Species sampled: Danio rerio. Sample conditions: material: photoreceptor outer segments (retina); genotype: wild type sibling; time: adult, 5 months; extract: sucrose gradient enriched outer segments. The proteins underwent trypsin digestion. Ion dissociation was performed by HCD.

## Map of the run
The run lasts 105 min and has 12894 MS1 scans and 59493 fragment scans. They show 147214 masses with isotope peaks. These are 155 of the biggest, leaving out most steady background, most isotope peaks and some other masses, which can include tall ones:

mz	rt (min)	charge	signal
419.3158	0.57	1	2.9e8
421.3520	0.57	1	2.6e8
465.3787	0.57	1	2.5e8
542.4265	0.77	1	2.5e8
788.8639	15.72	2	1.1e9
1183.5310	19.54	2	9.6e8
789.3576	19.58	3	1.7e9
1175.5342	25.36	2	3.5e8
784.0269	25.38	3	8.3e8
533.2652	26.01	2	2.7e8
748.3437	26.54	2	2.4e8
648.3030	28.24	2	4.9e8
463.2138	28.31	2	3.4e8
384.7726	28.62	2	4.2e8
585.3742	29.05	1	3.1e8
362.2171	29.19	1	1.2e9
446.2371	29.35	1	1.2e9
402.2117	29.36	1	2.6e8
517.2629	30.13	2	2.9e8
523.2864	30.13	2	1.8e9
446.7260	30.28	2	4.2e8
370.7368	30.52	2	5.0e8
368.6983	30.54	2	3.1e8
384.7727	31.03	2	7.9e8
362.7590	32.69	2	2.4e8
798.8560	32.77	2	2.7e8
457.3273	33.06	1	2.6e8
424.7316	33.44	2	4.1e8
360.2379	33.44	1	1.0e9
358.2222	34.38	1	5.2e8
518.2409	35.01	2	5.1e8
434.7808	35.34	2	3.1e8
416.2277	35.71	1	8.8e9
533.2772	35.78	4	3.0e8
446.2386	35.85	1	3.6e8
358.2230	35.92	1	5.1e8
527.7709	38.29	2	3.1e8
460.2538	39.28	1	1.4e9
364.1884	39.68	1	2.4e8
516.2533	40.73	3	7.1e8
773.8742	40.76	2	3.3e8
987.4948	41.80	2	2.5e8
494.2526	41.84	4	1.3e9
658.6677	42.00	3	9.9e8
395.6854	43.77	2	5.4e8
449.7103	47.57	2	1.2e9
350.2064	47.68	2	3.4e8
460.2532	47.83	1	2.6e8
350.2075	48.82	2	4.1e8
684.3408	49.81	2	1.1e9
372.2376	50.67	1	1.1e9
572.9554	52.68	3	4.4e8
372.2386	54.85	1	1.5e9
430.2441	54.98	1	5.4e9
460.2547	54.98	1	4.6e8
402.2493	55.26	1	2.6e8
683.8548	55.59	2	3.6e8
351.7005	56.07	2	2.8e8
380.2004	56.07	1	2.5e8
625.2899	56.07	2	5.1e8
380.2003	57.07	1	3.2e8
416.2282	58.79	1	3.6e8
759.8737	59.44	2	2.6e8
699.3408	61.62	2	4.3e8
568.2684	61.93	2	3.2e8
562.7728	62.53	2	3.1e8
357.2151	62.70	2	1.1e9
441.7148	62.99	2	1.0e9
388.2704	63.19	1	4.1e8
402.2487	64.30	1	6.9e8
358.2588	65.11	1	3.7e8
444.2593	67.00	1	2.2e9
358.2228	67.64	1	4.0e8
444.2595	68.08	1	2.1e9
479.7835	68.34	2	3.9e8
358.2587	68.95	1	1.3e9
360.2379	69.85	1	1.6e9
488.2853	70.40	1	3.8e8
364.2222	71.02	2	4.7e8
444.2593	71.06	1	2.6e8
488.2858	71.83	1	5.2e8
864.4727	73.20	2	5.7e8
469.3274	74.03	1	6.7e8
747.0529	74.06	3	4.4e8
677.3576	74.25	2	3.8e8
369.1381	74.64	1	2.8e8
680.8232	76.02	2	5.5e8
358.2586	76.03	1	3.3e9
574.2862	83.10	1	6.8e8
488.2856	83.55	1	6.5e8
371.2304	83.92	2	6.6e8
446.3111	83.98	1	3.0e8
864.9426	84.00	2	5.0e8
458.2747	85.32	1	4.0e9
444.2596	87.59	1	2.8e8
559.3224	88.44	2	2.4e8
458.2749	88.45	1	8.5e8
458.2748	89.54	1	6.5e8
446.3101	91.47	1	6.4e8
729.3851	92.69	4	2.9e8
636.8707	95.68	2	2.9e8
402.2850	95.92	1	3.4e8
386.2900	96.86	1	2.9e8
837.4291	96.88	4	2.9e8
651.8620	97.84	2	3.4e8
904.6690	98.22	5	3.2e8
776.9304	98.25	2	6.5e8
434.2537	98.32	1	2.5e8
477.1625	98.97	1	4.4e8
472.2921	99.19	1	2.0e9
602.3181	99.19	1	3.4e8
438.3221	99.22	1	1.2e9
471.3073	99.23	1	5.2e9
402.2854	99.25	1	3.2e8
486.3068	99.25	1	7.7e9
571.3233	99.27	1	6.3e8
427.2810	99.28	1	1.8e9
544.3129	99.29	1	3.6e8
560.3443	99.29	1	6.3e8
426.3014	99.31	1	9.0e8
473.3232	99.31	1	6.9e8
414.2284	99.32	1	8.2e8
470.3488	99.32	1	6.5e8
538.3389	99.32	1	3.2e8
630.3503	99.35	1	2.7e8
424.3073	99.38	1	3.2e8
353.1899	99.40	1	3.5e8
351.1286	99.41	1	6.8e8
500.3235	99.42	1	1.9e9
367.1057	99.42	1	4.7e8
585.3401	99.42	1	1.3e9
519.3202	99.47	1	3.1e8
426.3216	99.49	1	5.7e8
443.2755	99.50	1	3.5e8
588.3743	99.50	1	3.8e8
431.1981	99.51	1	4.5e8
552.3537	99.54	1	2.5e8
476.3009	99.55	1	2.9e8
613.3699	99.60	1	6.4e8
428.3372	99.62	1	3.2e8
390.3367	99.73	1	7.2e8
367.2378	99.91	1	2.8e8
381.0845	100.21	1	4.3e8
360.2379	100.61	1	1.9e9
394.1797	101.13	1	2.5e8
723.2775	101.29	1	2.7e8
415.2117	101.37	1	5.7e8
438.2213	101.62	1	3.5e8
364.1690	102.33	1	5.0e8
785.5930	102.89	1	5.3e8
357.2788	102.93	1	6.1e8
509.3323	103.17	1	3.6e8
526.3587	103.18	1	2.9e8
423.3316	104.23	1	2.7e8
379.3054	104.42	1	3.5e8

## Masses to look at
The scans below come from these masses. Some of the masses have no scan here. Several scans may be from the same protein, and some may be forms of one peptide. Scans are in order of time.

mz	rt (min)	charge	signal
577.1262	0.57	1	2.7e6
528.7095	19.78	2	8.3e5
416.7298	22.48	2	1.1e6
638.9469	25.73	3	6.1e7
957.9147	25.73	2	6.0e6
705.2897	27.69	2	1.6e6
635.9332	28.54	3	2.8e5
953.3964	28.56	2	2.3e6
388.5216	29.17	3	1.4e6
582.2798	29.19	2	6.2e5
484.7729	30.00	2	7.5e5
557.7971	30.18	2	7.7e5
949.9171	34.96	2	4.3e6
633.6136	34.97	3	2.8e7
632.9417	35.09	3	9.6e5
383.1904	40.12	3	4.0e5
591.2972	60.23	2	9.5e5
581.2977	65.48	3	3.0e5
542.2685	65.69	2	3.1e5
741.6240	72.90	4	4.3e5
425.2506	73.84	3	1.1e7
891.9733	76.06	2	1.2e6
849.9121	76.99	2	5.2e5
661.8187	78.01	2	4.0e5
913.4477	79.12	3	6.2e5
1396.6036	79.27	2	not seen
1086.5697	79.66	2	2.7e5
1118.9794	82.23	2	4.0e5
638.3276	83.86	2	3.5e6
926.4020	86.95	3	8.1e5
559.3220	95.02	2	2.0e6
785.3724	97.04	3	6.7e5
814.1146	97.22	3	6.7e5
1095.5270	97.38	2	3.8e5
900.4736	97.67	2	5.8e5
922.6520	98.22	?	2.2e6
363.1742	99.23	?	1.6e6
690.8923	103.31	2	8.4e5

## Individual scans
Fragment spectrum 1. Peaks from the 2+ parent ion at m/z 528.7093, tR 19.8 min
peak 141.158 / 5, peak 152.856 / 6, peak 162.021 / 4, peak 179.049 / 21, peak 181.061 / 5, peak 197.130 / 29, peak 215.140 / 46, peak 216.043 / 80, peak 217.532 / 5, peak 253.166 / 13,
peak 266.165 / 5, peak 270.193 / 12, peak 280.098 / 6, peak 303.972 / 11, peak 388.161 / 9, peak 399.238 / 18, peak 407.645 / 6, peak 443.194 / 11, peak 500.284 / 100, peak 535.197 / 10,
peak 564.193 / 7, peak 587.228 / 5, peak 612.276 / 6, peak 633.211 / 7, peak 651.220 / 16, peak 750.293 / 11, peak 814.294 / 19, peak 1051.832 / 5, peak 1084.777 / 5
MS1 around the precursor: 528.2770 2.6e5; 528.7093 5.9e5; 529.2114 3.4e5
Rank 1: EIYSHM[Oxidation]TC[Carbamidomethyl] [0.99]
Source protein: Guanine nucleotide-binding protein (G protein), alpha transducing activity polypeptide 1 (gnat1, Q90WX6)
Fragment assignments:
  179.049 y1
  215.140 a2
  280.098 y2
  388.161 internal-YSH
  407.645 y6++
  535.197 internal-YSHM[Oxidation]
  564.193 y4
  587.228 y5-CH4SO
  612.276 b5-H2O
  633.211 y5-H2O
  651.220 y5
  750.293 y6-CH4SO
  814.294 y6

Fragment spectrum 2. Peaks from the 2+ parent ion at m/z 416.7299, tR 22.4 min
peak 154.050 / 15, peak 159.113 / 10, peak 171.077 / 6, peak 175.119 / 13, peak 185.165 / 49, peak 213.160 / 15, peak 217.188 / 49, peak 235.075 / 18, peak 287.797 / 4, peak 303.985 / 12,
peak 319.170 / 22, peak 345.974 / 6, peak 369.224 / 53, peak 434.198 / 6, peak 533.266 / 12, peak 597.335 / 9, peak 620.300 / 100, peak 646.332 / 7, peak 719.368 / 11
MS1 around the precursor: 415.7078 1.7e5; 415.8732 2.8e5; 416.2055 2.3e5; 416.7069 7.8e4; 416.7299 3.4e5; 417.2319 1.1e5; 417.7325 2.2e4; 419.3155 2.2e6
Rank 1: IVSVDSGR [0.99]
Source protein: Ras-related protein Rab-3 (rab3c, A8WHV3)
Fragment assignments:
  175.119 y1
  185.165 a2
  213.160 b2
  319.170 y3
  434.198 y4
  533.266 y5
  620.300 y6
  719.368 y7

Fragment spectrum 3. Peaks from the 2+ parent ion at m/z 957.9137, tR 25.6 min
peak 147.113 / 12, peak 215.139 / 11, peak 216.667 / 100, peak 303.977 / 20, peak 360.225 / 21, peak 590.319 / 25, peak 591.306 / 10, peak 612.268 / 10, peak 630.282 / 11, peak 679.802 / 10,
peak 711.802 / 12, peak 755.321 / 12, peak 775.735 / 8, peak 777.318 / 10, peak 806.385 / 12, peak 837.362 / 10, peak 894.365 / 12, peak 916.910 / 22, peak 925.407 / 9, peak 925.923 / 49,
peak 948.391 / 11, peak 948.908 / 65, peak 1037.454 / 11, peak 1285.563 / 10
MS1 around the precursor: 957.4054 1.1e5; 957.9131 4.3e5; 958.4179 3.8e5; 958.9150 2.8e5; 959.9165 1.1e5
Rank 1: EIYSHM[Oxidation]TC[Carbamidomethyl]ATDTENVK [0.99]
Source protein: Guanine nucleotide-binding protein (G protein), alpha transducing activity polypeptide 1 (gnat1, Q90WX6)
Fragment assignments:
  147.113 y1
  215.139 a2
  360.225 y3
  590.319 y5
  612.268 b5-H2O
  630.282 b5
  679.802 y12-CH4SO++
  711.802 y12++
  755.321 y13++
  777.318 b6
  806.385 y7
  948.908 prec-H2O++
  1037.454 y9
  1285.563 y11

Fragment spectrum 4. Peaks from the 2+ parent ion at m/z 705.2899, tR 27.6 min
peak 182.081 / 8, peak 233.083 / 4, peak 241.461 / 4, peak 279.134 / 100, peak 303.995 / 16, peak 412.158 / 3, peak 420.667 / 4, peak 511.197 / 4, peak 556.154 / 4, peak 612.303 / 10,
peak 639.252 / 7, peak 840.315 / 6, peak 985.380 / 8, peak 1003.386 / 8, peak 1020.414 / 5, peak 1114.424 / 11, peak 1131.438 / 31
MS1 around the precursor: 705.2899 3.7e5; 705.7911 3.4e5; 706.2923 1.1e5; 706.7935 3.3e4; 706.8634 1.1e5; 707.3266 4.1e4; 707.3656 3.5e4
Rank 1: DSGNHQNSYQPY [0.99]
Source protein: Heterogeneous nuclear ribonucleoprotein D-like isoform X1 (hnrnpdl, A0AC58GJC7)
Fragment assignments:
  182.081 y1
  279.134 y2
  412.158 b8-NH3++
  420.667 b8++
  511.197 b5
  639.252 b6
  840.315 b8
  985.380 b9-H2O
  1003.386 b9
  1114.424 b10-NH3
  1131.438 b10

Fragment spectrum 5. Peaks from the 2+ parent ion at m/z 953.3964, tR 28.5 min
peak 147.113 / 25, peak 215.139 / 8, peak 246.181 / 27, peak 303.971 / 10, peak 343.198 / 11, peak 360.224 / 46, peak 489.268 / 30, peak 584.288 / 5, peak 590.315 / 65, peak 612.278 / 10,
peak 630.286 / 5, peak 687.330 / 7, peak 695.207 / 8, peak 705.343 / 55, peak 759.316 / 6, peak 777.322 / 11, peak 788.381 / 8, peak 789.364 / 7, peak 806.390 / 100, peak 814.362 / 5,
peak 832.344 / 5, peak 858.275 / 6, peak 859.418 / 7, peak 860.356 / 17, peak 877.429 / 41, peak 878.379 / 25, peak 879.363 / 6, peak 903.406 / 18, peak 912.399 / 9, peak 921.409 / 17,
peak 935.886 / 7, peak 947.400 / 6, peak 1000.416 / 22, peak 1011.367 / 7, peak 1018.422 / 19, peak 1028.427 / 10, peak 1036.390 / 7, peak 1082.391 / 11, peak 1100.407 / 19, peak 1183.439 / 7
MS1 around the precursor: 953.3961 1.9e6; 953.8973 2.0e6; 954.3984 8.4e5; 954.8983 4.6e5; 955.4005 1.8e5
Compared with scan 3, this peptide measures about 9.03 Da lighter. Recurring here: that scan's b5, b6, y1, y3, y5 and y7. Shifted by that mass: that scan's y9 to 1028.427.
Rank 1: EIYSHM[Oxidation]TC[Trioxidation]ATDTENVK [0.90]
Source protein: Guanine nucleotide-binding protein (G protein), alpha transducing activity polypeptide 1 (gnat1, Q90WX6)
Fragment assignments:
  147.113 y1
  215.139 a2
  246.181 y2
  343.198 y3-NH3
  360.224 y3
  489.268 y4
  590.315 y5
  612.278 b5-H2O
  630.286 b5
  687.330 y6-H2O
  705.343 y6
  759.316 b6-H2O
  777.322 b6
  788.381 y7-H2O
  789.364 y7-NH3
  806.390 y7
  859.418 y8-H2O
  860.356 b7-H2O
  877.429 y8
  878.379 b7
  1011.367 b8-H2O
  1028.427 y9
  1082.391 b9-H2O
  1100.407 b9
  1183.439 b10-H2O

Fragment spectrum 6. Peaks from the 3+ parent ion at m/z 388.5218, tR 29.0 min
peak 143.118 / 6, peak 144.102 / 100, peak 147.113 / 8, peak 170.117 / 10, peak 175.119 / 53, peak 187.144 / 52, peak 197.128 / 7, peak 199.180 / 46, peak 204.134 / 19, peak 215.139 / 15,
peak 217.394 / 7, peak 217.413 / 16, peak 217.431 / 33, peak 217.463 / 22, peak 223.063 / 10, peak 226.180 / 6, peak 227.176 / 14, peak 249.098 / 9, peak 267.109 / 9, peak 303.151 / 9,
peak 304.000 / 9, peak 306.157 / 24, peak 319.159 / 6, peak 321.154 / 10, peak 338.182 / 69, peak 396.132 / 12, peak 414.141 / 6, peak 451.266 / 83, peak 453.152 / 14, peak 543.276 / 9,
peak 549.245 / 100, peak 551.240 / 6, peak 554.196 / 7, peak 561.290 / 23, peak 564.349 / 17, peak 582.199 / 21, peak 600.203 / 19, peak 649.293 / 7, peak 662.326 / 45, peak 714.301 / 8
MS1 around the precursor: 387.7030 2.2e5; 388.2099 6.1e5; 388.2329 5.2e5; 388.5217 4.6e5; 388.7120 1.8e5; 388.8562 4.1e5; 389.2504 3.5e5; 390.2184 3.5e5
Rank 1: EHM[Oxidation]GEILYR [0.99]
Source protein: H(+)-transporting two-sector ATPase (atp6v1aa, Q7SY46)
Fragment assignments:
  175.119 y1
  249.098 b2-H2O
  267.109 b2
  321.154 y2-NH3
  338.182 y2
  396.132 b3-H2O
  414.141 b3
  451.266 y3
  453.152 b4-H2O
  564.349 y4
  582.199 b5-H2O
  600.203 b5
  649.293 b6-CH4SO

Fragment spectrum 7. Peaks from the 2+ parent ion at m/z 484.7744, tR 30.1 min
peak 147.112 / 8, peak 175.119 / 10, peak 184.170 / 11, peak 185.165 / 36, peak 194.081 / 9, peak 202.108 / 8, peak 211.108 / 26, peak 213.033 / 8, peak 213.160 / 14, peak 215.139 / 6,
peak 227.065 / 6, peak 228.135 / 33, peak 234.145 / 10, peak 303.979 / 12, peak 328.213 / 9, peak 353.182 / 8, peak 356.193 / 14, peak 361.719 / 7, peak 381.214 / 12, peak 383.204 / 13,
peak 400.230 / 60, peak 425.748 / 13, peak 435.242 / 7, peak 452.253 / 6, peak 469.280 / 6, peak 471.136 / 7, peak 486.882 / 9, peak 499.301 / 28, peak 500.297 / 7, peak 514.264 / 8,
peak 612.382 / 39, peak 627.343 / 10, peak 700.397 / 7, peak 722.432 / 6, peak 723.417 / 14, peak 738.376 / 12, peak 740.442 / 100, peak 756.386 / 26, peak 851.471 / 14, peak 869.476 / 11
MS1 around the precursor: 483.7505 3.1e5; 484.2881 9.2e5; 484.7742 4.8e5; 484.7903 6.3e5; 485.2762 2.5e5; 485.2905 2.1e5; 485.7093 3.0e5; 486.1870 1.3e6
Rank 1: VLELTEHK [0.99]
Source protein: Heterogeneous nuclear ribonucleoprotein D-like isoform X1 (hnrnpdl, A0AC58GJC7)
Fragment assignments:
  147.112 y1
  185.165 a2
  213.160 b2
  435.242 y7++
  514.264 y4
  627.343 y5
  738.376 y6-H2O
  756.386 y6
  851.471 y7-H2O
  869.476 y7

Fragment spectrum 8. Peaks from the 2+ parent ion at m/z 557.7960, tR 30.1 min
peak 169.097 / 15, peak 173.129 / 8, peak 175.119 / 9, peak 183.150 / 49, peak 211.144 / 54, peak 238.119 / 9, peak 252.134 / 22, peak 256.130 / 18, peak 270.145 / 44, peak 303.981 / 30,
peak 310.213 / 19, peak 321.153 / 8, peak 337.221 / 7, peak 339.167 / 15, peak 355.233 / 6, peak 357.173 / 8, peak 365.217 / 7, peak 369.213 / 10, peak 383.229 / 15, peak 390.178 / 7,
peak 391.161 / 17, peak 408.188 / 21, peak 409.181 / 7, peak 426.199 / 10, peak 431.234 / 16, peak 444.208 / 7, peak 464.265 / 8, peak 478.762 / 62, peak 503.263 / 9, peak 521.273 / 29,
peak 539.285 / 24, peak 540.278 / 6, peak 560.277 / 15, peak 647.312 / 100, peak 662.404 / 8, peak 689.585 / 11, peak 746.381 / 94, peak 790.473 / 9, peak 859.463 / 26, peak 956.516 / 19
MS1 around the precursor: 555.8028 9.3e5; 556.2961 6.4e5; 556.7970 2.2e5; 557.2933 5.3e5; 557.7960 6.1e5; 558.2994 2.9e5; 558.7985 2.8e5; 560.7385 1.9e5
Rank 1: SAPLVSEAQGR [0.99]
Source protein: a variant or close relative of Phosphatidylinositol 5-phosphate 4-kinase type-2 alpha (pip4k2ab, A0A8M2BAK4)
Fragment assignments:
  169.097 internal-AP
  175.119 y1
  183.150 internal-PL-CO
  211.144 internal-PL
  238.119 b3-H2O
  256.130 b3
  310.213 internal-PLV
  369.213 b4
  431.234 y4
  478.762 y9++
  560.277 y5
  647.312 y6
  746.381 y7
  859.463 y8
  956.516 y9

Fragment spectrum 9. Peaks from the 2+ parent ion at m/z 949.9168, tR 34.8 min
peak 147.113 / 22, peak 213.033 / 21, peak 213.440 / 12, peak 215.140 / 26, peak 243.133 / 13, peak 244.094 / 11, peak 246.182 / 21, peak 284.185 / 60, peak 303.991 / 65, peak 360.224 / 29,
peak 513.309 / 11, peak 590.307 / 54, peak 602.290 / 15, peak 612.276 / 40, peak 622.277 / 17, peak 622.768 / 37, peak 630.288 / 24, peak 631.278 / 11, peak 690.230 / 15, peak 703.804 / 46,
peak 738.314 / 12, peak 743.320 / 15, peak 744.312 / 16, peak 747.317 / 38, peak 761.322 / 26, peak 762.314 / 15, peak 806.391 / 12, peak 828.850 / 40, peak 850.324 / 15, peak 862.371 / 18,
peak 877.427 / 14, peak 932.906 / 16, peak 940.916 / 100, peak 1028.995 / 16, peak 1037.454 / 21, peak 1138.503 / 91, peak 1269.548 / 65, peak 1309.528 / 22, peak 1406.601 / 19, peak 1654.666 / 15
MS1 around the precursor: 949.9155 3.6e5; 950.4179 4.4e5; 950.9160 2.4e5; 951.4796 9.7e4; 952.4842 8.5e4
Against scan 3, the neutral mass is about 15.99 Da lighter. The peaks in common include scan 3's b5, y1, y3, y5, y7 and y9. Moved by the same mass, divided by the ion's charge: scan 3's b6 to 761.322, y11 to 1269.548, y12++ to 703.804, y13++ to 747.317.
Rank 1: EIYSHMTC[Carbamidomethyl]ATDTENVK [0.99]
Source protein: Guanine nucleotide-binding protein (G protein), alpha transducing activity polypeptide 1 (gnat1, Q90WX6)
Fragment assignments:
  147.113 y1
  215.140 a2
  243.133 b2
  244.094 internal-EN
  246.182 y2
  360.224 y3
  590.307 y5
  602.290 a5
  612.276 b5-H2O
  630.288 b5
  703.804 y12++
  738.314 y13-H2O++
  743.320 b6-H2O
  747.317 y13++
  761.322 b6
  806.391 y7
  828.850 y14++
  862.371 b7
  877.427 y8
  940.916 prec-H2O++
  1037.454 y9
  1138.503 y10
  1269.548 y11
  1309.528 b11
  1406.601 y12

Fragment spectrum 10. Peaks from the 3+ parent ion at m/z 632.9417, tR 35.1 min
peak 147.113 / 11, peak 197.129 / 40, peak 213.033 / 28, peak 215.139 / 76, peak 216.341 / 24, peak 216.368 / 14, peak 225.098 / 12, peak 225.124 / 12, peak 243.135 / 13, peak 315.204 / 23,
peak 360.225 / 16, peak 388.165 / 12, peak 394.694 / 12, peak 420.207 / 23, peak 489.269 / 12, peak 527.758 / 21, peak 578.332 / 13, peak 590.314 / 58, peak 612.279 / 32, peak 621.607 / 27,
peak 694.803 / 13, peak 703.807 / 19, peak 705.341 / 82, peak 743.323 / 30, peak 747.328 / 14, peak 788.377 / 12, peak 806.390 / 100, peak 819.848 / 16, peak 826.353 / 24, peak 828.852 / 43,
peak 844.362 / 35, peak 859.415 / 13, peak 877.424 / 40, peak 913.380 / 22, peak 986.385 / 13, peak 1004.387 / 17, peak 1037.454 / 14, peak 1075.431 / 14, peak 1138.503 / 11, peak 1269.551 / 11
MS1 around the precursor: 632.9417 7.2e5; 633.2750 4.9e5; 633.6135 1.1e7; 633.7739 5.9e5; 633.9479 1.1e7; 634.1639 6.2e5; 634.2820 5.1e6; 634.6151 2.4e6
Rank 1: unassigned

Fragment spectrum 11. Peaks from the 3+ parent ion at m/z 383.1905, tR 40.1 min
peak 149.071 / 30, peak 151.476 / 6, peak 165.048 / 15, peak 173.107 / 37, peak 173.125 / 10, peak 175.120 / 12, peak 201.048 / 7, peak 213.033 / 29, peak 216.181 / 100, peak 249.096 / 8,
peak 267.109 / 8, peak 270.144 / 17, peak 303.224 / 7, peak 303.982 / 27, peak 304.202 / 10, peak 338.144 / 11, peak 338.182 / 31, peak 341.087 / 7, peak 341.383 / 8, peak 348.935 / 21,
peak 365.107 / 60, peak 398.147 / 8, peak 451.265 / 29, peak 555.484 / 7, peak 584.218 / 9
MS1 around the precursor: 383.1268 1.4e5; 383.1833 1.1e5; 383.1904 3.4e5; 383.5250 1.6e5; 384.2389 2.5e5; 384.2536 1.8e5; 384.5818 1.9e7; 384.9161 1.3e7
Against scan 6, this peptide measures about 15.99 Da lighter. Shared peaks include scan 6's b2, y1, y2 and y3. Moved by the same mass: scan 6's b3 to 398.147, b5 to 584.218.
Rank 1: EHMGEILYR [0.99]
Source protein: H(+)-transporting two-sector ATPase (atp6v1aa, Q7SY46)
Fragment assignments:
  175.120 y1
  249.096 b2-H2O
  267.109 b2
  338.182 y2
  398.147 b3
  451.265 y3
  584.218 b5

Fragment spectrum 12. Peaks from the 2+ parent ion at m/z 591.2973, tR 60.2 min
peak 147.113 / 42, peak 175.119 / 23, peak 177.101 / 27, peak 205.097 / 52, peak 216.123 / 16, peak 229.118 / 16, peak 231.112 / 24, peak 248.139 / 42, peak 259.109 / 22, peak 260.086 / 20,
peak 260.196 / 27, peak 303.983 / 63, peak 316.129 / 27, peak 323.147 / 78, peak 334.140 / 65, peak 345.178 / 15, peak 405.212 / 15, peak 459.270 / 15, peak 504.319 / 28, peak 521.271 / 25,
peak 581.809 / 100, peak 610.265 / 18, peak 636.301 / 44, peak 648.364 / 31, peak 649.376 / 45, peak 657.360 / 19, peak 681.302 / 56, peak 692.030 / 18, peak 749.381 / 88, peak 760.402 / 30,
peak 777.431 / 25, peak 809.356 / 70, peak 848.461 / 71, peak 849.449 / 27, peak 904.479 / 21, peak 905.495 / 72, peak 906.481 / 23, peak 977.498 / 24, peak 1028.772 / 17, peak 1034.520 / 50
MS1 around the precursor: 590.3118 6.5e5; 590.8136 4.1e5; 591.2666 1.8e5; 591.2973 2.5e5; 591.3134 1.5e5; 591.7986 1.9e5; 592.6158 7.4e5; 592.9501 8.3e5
Rank 1: FGEVLDC[Carbamidomethyl]TIK [0.99]
Source protein: Heterogeneous nuclear ribonucleoprotein D-like isoform X1 (hnrnpdl, A0AC58GJC7)
Fragment assignments:
  147.113 y1
  177.101 a2
  205.097 b2
  260.196 y2
  316.129 b3-H2O
  334.140 b3
  521.271 y4
  636.301 y5
  749.381 y6
  848.461 y7
  977.498 y8
  1034.520 y9

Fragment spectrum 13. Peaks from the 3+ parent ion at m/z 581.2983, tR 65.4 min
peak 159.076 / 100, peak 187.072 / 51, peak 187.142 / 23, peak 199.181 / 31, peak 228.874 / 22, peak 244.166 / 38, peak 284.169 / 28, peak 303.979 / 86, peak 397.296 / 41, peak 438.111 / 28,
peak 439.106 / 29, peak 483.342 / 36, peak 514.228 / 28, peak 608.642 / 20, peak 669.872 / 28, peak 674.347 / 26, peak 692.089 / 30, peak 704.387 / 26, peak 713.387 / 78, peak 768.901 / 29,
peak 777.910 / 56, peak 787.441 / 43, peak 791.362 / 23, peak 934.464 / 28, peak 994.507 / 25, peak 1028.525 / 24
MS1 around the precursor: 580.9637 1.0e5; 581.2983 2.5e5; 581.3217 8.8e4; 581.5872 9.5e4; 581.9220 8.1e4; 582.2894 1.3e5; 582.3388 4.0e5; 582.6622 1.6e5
Rank 1: DAESVDRVLELTEHK with an M+1 precursor [0.90]
Source protein: Heterogeneous nuclear ribonucleoprotein D-like isoform X1 (hnrnpdl, A0AC58GJC7)
Fragment assignments:
  159.076 a2
  187.072 b2
  284.169 y2
  669.872 y11++
  704.387 y12-H2O++
  713.387 y12++
  768.901 y13-H2O++
  777.910 y13++

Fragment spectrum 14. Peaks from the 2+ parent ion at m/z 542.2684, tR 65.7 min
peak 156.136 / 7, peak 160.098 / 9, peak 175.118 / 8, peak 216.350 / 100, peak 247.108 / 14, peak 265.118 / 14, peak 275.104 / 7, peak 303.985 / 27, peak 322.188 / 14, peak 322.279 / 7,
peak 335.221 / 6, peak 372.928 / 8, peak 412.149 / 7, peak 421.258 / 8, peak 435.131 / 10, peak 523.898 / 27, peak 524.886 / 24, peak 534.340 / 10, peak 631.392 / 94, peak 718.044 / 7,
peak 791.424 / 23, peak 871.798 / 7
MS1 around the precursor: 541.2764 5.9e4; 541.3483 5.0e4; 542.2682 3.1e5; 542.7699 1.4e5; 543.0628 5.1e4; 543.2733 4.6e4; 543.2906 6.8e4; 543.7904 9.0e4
Rank 1: EYC[Carbamidomethyl]PLVFR [0.99]
Source protein: Phosphatidylinositol 5-phosphate 4-kinase type-2 alpha (pip4k2ab, A0A8M2BAK4)
Fragment assignments:
  175.118 y1
  265.118 a2
  275.104 b2-H2O
  322.188 y2
  421.258 y3
  435.131 b3-H2O
  534.340 y4
  631.392 y5
  791.424 y6

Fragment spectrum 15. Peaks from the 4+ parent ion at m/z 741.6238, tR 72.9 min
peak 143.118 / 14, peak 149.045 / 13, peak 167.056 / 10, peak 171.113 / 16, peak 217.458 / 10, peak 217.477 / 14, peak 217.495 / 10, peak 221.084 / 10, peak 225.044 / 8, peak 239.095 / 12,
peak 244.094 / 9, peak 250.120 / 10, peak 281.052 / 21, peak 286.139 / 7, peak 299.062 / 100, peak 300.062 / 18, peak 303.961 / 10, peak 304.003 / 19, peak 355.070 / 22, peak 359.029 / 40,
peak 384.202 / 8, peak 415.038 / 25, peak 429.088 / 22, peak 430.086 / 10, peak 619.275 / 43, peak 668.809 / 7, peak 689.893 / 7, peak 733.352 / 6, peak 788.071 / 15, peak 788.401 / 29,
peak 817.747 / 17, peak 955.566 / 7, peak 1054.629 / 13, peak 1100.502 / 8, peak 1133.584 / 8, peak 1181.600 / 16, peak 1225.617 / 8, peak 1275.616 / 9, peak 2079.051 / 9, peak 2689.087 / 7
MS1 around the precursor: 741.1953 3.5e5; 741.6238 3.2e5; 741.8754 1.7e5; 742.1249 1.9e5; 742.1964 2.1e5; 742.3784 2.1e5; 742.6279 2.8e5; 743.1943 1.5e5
Rank 1: VADQTSPEDDITSHQWVVGENGILKPK [0.60]
Source protein: Protein phosphatase 1 regulatory subunit 1B (ppp1r1b, E7F7T1), if the peptide is right
Fragment assignments:
  143.118 a2
  171.113 b2
  286.139 b3
  788.071 y21+++
  788.401 y21+++ iso1
  955.566 y9
  1054.629 y10
  1181.600 y21++

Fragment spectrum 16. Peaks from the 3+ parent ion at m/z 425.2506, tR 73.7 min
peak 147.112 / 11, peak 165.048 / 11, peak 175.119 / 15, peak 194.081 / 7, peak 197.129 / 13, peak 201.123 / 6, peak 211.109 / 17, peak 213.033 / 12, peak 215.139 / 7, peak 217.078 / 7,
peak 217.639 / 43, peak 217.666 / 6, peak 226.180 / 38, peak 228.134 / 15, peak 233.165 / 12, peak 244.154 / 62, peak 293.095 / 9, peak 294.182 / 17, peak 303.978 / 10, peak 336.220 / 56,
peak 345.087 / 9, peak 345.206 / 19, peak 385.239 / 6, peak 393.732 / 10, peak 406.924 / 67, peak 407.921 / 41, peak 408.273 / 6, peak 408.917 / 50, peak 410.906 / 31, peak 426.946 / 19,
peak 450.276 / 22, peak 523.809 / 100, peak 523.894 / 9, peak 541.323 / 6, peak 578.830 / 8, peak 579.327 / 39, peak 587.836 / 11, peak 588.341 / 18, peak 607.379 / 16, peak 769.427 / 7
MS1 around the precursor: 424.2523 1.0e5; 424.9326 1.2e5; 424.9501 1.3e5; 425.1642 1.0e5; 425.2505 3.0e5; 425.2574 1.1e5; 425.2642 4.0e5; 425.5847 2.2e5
Rank 1: VQFLDLNLRR [0.99]
Source protein: Guanine nucleotide-binding protein (G protein), alpha transducing activity polypeptide 1 (gnat1, Q90WX6)
Fragment assignments:
  175.119 y1
  211.109 b2-NH3
  228.134 b2
  336.220 y5++
  393.732 y6++
  450.276 y7++
  523.809 y8++
  541.323 y4-NH3
  578.830 y9-H2O++
  579.327 y9-NH3++
  587.836 y9++
  769.427 y6-NH3

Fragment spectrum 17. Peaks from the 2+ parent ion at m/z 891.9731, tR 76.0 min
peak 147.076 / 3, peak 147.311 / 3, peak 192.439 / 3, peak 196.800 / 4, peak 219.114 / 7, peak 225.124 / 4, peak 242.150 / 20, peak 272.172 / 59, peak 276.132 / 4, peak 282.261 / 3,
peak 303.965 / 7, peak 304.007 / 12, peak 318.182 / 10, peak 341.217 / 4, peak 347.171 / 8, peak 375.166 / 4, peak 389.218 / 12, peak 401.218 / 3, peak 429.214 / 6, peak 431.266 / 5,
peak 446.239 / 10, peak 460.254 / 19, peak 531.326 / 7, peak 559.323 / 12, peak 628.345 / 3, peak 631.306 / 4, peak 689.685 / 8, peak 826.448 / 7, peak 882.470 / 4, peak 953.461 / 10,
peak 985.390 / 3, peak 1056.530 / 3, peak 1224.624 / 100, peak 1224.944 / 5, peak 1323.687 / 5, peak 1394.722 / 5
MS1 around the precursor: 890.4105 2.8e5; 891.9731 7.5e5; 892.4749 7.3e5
Rank 1: IQFAVPATEPTQLDPR [0.99]
Source protein: Protein phosphatase 1 regulatory subunit 1B (ppp1r1b, E7F7T1)
Fragment assignments:
  219.114 internal-FA
  225.124 b2-NH3
  242.150 b2
  272.172 y2
  276.132 internal-QF
  318.182 internal-FAV
  347.171 internal-QFA
  389.218 b3
  446.239 internal-QFAV
  460.254 b4
  531.326 a5
  559.323 b5
  628.345 y5
  826.448 y7
  1056.530 y9
  1224.624 y11
  1323.687 y12
  1394.722 y13

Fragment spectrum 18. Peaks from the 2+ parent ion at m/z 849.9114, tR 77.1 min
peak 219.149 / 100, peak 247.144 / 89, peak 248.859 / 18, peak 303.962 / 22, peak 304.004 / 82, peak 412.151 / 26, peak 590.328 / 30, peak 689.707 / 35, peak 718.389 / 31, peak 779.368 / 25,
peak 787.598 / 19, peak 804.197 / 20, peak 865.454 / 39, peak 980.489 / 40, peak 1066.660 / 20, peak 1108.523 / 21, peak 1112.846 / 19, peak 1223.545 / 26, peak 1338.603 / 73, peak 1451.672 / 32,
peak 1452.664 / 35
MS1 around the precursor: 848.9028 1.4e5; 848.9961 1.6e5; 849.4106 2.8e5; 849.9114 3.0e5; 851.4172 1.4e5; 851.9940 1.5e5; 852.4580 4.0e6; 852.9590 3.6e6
Rank 1: FVIDDQDFQNSLTR with an M+1 precursor [0.99]
Source protein: a variant or close relative of Phosphatidylinositol 5-phosphate 4-kinase type-2 alpha (pip4k2ab, A0A8M2BAK4)
Fragment assignments:
  219.149 a2
  247.144 b2
  590.328 y5
  718.389 y6
  865.454 y7
  980.489 y8
  1108.523 y9
  1223.545 y10
  1338.603 y11
  1451.672 y12
  1452.664 y12 iso1

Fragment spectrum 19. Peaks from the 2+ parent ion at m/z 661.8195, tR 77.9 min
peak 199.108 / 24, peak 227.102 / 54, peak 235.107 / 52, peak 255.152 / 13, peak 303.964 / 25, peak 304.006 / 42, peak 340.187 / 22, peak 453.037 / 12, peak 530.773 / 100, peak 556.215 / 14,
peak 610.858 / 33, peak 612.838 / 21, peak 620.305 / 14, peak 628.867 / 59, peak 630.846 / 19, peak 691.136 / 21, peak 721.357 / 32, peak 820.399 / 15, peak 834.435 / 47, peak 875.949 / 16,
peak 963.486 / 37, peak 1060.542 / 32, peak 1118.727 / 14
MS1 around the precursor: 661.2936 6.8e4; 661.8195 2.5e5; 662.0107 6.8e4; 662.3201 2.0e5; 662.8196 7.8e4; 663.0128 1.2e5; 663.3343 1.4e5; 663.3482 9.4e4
Rank 1: DFPELTMEVGGK [0.90]
Source protein: H(+)-transporting two-sector ATPase (atp6v1aa, Q7SY46)
Fragment assignments:
  199.108 internal-PE-CO
  227.102 internal-PE
  235.107 a2
  340.187 internal-PEL
  530.773 y10++
  620.305 y6
  721.357 y7
  834.435 y8
  963.486 y9
  1060.542 y10

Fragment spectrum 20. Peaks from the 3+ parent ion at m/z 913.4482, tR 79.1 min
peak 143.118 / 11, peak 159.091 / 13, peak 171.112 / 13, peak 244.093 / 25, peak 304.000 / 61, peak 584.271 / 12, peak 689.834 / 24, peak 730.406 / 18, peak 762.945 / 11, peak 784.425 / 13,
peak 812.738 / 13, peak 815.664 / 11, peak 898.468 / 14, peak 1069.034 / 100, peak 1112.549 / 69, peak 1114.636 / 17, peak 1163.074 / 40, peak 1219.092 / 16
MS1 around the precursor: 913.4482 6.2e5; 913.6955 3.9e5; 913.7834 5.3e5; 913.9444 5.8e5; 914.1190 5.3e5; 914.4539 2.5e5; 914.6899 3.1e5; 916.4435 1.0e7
Rank 1: VADQTSPEDDITSHQWVVGENGILK [0.90]
Source protein: Protein phosphatase 1 regulatory subunit 1B (ppp1r1b, E7F7T1)
Fragment assignments:
  143.118 a2
  159.091 immonium W
  171.112 b2
  244.093 internal-DQ
  584.271 b6-H2O
  730.406 y7
  784.425 y14++
  898.468 y16++
  1069.034 y19++
  1112.549 y20++
  1114.636 y10
  1163.074 y21++

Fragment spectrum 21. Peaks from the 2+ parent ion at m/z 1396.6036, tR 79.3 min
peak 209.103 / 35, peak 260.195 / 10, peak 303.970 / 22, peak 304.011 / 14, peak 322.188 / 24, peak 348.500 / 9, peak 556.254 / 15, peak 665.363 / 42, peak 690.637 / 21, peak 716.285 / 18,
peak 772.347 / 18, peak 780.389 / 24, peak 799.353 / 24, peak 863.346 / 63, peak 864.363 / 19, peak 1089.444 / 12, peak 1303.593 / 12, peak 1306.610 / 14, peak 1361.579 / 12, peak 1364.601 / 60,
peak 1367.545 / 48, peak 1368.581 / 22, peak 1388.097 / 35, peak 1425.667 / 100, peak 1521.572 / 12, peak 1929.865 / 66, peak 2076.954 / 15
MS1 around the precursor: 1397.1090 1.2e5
Rank 1: AHLSM[Oxidation]C[Carbamidomethyl]FPEYDGPNTFEDAGNYIK [0.90]
Source protein: Guanine nucleotide-binding protein (G protein), alpha transducing activity polypeptide 1 (gnat1, Q90WX6)
Fragment assignments:
  209.103 b2
  260.195 y2
  322.188 b3
  556.254 b5
  665.363 y6
  716.285 b6
  780.389 y7
  799.353 b7-CH4SO
  863.346 b7
  1089.444 b9
  1364.601 prec-CH4SO++
  1367.545 b11
  1388.097 prec-NH3++
  1425.667 y13
  1929.865 y17

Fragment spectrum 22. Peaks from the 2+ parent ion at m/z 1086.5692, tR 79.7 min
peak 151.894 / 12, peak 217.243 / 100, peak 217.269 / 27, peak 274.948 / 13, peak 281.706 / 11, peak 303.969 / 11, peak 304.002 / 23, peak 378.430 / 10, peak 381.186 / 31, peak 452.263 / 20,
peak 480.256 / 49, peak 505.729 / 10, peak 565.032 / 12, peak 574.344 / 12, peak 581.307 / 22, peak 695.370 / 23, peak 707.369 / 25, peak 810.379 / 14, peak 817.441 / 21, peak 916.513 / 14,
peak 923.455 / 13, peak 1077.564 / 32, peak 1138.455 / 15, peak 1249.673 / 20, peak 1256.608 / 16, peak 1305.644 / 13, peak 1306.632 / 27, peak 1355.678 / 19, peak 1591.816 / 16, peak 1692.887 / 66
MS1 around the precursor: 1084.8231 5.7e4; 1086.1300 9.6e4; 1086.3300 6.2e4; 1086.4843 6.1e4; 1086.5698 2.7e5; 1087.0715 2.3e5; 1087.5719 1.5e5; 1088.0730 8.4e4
Rank 1: VGSHVTGGDIYGLVNENSLIK [0.90]
Source protein: H(+)-transporting two-sector ATPase (atp6v1aa, Q7SY46)
Fragment assignments:
  381.186 b4
  452.263 a5
  480.256 b5
  581.307 b6
  810.379 b9
  817.441 y7
  916.513 y8
  923.455 b10
  1077.564 prec-H2O++
  1249.673 y11
  1256.608 b13
  1355.678 b14
  1591.816 y15
  1692.887 y16

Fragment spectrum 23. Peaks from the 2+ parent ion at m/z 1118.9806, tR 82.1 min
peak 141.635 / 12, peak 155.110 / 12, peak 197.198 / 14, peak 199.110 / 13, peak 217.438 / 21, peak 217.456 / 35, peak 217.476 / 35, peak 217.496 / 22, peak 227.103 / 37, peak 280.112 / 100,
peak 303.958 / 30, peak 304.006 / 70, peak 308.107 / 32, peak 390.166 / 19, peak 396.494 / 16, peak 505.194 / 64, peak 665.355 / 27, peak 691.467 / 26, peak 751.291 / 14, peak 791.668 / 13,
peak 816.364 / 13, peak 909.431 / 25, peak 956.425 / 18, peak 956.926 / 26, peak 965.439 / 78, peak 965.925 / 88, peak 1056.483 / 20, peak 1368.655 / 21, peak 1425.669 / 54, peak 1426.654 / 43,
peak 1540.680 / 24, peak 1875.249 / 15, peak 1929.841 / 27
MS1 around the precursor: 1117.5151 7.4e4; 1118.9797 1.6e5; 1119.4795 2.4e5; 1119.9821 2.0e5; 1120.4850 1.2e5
Compared with scan 21, this peptide measures about 555.25 Da lighter. The peaks in common include that scan's y6, y13 and y17. Shifted by that mass: that scan's b7 to 308.107 (b2 here).
Rank 1: C[Carbamidomethyl]FPEYDGPNTFEDAGNYIK [0.90]
Source protein: Guanine nucleotide-binding protein (G protein), alpha transducing activity polypeptide 1 (gnat1, Q90WX6)
Fragment assignments:
  227.103 internal-PE
  280.112 a2
  308.107 b2
  390.166 internal-PEY
  505.194 internal-PEYD
  665.355 y6
  909.431 y8
  956.425 y17-H2O++
  956.926 y17-NH3++
  965.439 y17++
  1056.483 y9
  1368.655 y12
  1425.669 y13
  1540.680 y14
  1929.841 y17

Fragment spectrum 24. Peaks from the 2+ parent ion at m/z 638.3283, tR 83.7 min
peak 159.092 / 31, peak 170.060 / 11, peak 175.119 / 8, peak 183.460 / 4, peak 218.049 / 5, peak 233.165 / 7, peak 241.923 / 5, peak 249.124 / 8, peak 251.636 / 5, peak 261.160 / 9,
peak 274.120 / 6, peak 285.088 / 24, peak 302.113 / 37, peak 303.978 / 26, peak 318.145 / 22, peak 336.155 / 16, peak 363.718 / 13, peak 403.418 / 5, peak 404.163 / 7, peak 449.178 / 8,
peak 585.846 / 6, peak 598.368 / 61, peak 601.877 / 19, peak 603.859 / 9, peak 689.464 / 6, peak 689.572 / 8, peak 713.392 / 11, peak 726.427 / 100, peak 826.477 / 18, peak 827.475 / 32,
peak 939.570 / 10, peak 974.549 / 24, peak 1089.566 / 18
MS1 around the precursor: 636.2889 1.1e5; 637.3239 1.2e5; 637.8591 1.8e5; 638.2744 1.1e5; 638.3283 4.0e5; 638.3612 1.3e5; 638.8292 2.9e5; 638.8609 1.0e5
Rank 1: WDFTPINNLR [0.99]
Source protein: H(+)-transporting two-sector ATPase (atp6v1aa, Q7SY46)
Fragment assignments:
  159.092 immonium W
  175.119 y1
  249.124 internal-FT
  274.120 a2
  302.113 b2
  363.718 y6++
  449.178 b3
  726.427 y6
  827.475 y7
  974.549 y8
  1089.566 y9

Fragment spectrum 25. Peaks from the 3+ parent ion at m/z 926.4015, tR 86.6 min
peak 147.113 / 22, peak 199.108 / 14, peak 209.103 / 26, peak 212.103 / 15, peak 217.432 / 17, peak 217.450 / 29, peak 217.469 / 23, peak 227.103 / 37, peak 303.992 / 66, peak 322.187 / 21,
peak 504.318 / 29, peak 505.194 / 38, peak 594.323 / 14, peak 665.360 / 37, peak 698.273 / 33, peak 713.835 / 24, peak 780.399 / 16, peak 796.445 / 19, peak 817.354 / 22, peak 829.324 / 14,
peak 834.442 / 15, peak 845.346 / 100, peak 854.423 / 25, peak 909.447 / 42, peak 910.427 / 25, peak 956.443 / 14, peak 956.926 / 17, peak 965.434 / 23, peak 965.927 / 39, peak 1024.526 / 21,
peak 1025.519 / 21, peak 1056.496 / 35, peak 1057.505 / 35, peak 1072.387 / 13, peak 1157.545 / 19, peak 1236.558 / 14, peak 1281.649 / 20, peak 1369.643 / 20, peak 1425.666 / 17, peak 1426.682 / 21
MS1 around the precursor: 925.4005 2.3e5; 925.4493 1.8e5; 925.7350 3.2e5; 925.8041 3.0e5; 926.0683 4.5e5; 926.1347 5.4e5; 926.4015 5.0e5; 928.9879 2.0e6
Relative to scan 21, this peptide measures about 15.01 Da lighter. Shared peaks include scan 21's b2, b3, y6 and y7.
Rank 1: AHLSMC[Carbamidomethyl]FPEYDGPN[Deamidated]TFEDAGNYIK [0.80]
Source protein: Guanine nucleotide-binding protein (G protein), alpha transducing activity polypeptide 1 (gnat1, Q90WX6), if the peptide is right
Fragment assignments:
  147.113 y1
  209.103 b2
  322.187 b3
  505.194 internal-PEYD
  594.323 y5
  665.360 y6
  713.835 y13++
  780.399 y7
  909.447 y8
  956.926 y17-H2O++
  965.927 y17++
  1056.496 y9
  1057.505 y9 iso1
  1157.545 y10
  1369.643 y12

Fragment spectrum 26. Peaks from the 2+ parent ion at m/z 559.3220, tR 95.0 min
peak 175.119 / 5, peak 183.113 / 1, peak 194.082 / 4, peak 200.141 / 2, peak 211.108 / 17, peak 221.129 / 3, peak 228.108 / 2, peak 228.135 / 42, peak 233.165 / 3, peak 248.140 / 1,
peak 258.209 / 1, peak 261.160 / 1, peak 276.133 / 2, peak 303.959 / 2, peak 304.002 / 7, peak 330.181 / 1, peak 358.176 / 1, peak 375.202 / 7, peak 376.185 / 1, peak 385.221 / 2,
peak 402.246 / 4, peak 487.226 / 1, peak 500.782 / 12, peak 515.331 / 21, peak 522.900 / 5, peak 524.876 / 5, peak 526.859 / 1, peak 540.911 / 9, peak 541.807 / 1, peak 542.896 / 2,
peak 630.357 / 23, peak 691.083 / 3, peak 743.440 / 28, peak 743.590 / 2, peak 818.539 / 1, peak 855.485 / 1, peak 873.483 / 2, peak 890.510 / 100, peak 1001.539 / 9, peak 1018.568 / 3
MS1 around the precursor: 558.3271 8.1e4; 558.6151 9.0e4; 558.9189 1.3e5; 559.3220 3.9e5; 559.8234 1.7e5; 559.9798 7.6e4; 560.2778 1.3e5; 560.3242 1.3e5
Rank 1: VQFLDLNLR [0.99]
Source protein: Guanine nucleotide-binding protein (G protein), alpha transducing activity polypeptide 1 (gnat1, Q90WX6)
Fragment assignments:
  175.119 y1
  200.141 a2
  211.108 b2-NH3
  228.135 b2
  233.165 internal-FL-CO
  248.140 internal-QF-CO
  261.160 internal-FL
  276.133 internal-QF
  358.176 b3-NH3
  375.202 b3
  376.185 internal-FLD
  385.221 y3-NH3
  402.246 y3
  500.782 y8-H2O++
  515.331 y4
  630.357 y5
  743.440 y6
  873.483 y7-NH3
  890.510 y7
  1001.539 y8-NH3
  1018.568 y8

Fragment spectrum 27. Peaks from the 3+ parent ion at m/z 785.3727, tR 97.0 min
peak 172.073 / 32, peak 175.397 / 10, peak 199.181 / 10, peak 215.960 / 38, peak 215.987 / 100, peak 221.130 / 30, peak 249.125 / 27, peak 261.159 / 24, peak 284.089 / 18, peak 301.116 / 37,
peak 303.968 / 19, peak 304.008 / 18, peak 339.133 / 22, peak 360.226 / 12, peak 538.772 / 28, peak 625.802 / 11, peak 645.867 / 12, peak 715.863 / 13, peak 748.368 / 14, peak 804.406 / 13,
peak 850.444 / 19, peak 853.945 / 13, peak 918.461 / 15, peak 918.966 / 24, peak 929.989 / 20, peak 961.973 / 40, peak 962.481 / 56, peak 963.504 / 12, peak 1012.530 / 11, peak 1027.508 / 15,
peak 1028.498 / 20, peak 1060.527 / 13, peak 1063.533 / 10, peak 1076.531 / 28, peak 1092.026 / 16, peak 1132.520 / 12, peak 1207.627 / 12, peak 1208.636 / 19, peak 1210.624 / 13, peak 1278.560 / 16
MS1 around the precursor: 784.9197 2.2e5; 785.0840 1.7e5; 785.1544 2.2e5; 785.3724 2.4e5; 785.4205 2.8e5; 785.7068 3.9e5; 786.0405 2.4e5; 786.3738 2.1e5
Rank 1: GNEMSEVLRDFPELTM[Oxidation]EVGGK [0.99]
Source protein: H(+)-transporting two-sector ATPase (atp6v1aa, Q7SY46)
Fragment assignments:
  172.073 b2
  261.159 y3
  284.089 b3-NH3
  301.116 b3
  360.226 y4
  538.772 y10++
  804.406 y14++
  850.444 y8
  853.945 y15++
  918.461 y16++
  918.966 y16++ iso1
  929.989 y17-CH4SO++
  961.973 y17++
  962.481 y17++ iso1
  1012.530 y10-CH4SO
  1027.508 y18++
  1076.531 y10
  1092.026 y19++

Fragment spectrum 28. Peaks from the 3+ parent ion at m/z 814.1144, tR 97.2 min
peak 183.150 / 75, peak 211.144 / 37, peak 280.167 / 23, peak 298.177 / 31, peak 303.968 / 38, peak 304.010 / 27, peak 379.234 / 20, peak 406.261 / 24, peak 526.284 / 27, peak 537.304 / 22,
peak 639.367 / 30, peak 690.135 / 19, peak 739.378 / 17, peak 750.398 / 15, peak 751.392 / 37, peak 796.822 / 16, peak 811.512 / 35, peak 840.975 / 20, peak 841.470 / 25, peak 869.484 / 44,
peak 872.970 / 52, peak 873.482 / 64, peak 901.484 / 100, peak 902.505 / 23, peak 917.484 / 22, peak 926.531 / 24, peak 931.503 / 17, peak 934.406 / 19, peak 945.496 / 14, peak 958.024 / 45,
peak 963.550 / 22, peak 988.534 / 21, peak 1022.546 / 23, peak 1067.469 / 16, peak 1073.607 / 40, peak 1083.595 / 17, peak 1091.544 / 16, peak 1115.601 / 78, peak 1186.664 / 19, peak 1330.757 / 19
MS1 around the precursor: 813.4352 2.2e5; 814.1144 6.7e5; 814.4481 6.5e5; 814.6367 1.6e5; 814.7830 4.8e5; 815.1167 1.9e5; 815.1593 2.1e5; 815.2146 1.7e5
Rank 1: PLSVELGPGIM[Oxidation]GSIFDGIQRPLK [0.99]
Source protein: H(+)-transporting two-sector ATPase (atp6v1aa, Q7SY46)
Fragment assignments:
  183.150 a2
  211.144 b2
  280.167 b3-H2O
  298.177 b3
  379.234 b4-H2O
  406.261 y7++
  526.284 b5
  537.304 y9++
  639.367 b6
  811.512 y7
  840.975 y16-CH4SO++
  841.470 y16-CH4SO++ iso1
  869.484 y17-CH4SO++
  872.970 y16++
  901.484 y17++
  926.531 y8
  958.024 y18++
  963.550 b10
  1022.546 y19++
  1073.607 y9
  1083.595 y21-CH4SO++
  1115.601 y21++
  1330.757 y12

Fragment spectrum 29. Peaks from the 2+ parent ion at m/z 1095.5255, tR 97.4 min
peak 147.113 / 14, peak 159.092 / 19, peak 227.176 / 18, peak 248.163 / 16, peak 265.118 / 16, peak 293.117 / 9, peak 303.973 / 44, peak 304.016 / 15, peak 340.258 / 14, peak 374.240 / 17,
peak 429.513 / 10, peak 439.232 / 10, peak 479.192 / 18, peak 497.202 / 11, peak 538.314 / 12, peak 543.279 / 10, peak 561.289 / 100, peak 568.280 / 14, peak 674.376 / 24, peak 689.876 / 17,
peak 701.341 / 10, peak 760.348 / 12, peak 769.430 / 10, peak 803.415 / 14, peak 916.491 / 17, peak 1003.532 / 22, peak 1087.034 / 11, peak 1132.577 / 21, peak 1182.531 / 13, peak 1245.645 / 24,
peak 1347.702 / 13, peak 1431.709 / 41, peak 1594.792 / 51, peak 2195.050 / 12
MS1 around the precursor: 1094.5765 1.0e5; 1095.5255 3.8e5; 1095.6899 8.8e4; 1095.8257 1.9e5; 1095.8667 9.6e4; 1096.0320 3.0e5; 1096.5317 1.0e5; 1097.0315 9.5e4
Rank 1: EYFGVYGEIESIELPTDTK [0.99]
Source protein: Heterogeneous nuclear ribonucleoprotein D-like isoform X1 (hnrnpdl, A0AC58GJC7)
Fragment assignments:
  147.113 y1
  248.163 y2
  265.118 a2
  293.117 b2
  479.192 b4-H2O
  497.202 b4
  543.279 y5-H2O
  561.289 y5
  674.376 y6
  803.415 y7
  916.491 y8
  1003.532 y9
  1087.034 prec-NH3++
  1132.577 y10
  1245.645 y11
  1431.709 y13
  1594.792 y14

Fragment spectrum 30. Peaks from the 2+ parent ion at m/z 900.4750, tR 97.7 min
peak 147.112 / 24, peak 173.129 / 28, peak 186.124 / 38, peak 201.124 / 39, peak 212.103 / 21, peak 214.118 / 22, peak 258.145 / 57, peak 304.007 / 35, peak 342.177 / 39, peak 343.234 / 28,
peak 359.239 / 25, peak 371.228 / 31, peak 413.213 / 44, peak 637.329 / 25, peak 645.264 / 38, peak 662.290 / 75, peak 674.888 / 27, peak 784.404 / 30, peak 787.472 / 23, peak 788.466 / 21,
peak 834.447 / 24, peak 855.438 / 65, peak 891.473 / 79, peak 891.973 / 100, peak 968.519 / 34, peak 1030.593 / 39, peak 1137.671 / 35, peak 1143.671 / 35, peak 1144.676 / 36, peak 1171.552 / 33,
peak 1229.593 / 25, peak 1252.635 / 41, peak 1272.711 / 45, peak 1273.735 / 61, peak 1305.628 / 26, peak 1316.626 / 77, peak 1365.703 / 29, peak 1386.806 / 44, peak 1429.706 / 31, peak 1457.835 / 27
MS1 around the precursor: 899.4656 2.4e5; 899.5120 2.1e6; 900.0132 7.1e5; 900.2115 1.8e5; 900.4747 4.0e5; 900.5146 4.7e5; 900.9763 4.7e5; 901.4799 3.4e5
Rank 1: TVGILSNM[Oxidation]IAFYDLAR [0.99]
Source protein: H(+)-transporting two-sector ATPase (atp6v1aa, Q7SY46)
Fragment assignments:
  173.129 a2
  201.124 b2
  258.145 b3
  343.234 a4
  359.239 y3
  371.228 b4
  637.329 y5
  784.404 y6
  855.438 y7
  891.473 prec-H2O++
  891.973 prec-H2O++ iso1
  968.519 y8
  1229.593 y10
  1252.635 y11-CH4SO
  1316.626 y11
  1429.706 y12

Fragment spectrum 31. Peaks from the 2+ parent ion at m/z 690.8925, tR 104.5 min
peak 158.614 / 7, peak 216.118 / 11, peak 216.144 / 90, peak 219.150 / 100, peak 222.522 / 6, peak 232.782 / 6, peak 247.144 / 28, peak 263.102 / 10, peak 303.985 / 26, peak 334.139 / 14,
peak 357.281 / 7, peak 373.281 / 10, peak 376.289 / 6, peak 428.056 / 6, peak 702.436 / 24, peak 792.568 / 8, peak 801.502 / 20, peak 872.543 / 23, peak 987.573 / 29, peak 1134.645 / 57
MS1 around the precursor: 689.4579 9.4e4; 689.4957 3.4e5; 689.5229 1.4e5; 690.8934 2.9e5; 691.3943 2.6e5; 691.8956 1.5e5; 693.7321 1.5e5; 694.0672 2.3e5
Rank 1: FVFDAVTDIIIK [0.99]
Source protein: Guanine nucleotide-binding protein (G protein), alpha transducing activity polypeptide 1 (gnat1, Q90WX6)
Fragment assignments:
  219.150 a2
  247.144 b2
  263.102 internal-FD
  334.139 internal-FDA
  373.281 y3
  702.436 y6
  801.502 y7
  872.543 y8
  987.573 y9
  1134.645 y10

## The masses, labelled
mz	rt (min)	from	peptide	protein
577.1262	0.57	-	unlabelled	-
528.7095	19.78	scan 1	EIYSHM[Oxidation]TC[Carbamidomethyl]	gnat1
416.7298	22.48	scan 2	IVSVDSGR	rab3c
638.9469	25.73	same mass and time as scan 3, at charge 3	EIYSHM[Oxidation]TC[Carbamidomethyl]ATDTENVK	gnat1
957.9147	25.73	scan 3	EIYSHM[Oxidation]TC[Carbamidomethyl]ATDTENVK	gnat1
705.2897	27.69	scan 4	DSGNHQNSYQPY	hnrnpdl
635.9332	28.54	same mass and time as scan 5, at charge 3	EIYSHM[Oxidation]TC[Trioxidation]ATDTENVK	gnat1
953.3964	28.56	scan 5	EIYSHM[Oxidation]TC[Trioxidation]ATDTENVK	gnat1
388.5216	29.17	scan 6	EHM[Oxidation]GEILYR	atp6v1aa
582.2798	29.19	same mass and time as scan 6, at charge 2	EHM[Oxidation]GEILYR	atp6v1aa
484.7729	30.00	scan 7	VLELTEHK	hnrnpdl
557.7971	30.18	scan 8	SAPLVSEAQGR	a variant or close relative of pip4k2ab
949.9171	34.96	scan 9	EIYSHMTC[Carbamidomethyl]ATDTENVK	gnat1
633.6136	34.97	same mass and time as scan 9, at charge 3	EIYSHMTC[Carbamidomethyl]ATDTENVK	gnat1
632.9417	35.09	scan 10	unlabelled	-
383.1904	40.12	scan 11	EHMGEILYR	atp6v1aa
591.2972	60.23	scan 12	FGEVLDC[Carbamidomethyl]TIK	hnrnpdl
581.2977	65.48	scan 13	DAESVDRVLELTEHK with an M+1 precursor	hnrnpdl
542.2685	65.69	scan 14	EYC[Carbamidomethyl]PLVFR	pip4k2ab
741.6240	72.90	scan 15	VADQTSPEDDITSHQWVVGENGILKPK (uncertain)	ppp1r1b, if the peptide is right
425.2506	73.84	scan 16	VQFLDLNLRR	gnat1
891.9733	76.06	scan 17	IQFAVPATEPTQLDPR	ppp1r1b
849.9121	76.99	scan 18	FVIDDQDFQNSLTR with an M+1 precursor	a variant or close relative of pip4k2ab
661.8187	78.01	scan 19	DFPELTMEVGGK	atp6v1aa
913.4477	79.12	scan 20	VADQTSPEDDITSHQWVVGENGILK	ppp1r1b
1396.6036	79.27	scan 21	AHLSM[Oxidation]C[Carbamidomethyl]FPEYDGPNTFEDAGNYIK	gnat1
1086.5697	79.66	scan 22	VGSHVTGGDIYGLVNENSLIK	atp6v1aa
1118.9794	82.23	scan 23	C[Carbamidomethyl]FPEYDGPNTFEDAGNYIK	gnat1
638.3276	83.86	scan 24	WDFTPINNLR	atp6v1aa
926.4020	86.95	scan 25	AHLSMC[Carbamidomethyl]FPEYDGPN[Deamidated]TFEDAGNYIK (uncertain)	gnat1, if the peptide is right
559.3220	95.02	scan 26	VQFLDLNLR	gnat1
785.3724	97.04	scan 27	GNEMSEVLRDFPELTM[Oxidation]EVGGK	atp6v1aa
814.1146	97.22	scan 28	PLSVELGPGIM[Oxidation]GSIFDGIQRPLK	atp6v1aa
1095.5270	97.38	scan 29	EYFGVYGEIESIELPTDTK	hnrnpdl
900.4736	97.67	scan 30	TVGILSNM[Oxidation]IAFYDLAR	atp6v1aa
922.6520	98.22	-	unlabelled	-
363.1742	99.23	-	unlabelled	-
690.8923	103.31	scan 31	FVFDAVTDIIIK	gnat1

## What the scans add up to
- Scans 1, 3, 5, 9, 16, 21, 23, 26 and 31: 7 peptides of Guanine nucleotide-binding protein (G protein), alpha transducing activity polypeptide 1 (gnat1, Q90WX6). These scans cover residues 277-310 and 314-341 of its 350 residues. Scan 25 may belong here too.
- Scans 4, 7, 12, 13 and 29: 5 peptides of Heterogeneous nuclear ribonucleoprotein D-like isoform X1 (hnrnpdl, A0AC58GJC7). These scans cover residues 53-62, 80-94, 133-151 and 285-296 of its 296 residues.
- Scans 6, 11, 19, 22, 24, 27, 28 and 30: 7 peptides of H(+)-transporting two-sector ATPase (atp6v1aa, Q7SY46). These scans cover residues 85-107, 133-163, 281-301, 537-552 and 572-580 of its 617 residues.
- Scans 8, 14 and 18: 3 peptides of Phosphatidylinositol 5-phosphate 4-kinase type-2 alpha (pip4k2ab, A0A8M2BAK4) or of its close relatives.
- Scans 17 and 20: 2 peptides of Protein phosphatase 1 regulatory subunit 1B (ppp1r1b, E7F7T1). These scans cover residues 19-34 and 52-76 of its 189 residues. Scan 15 may belong here too.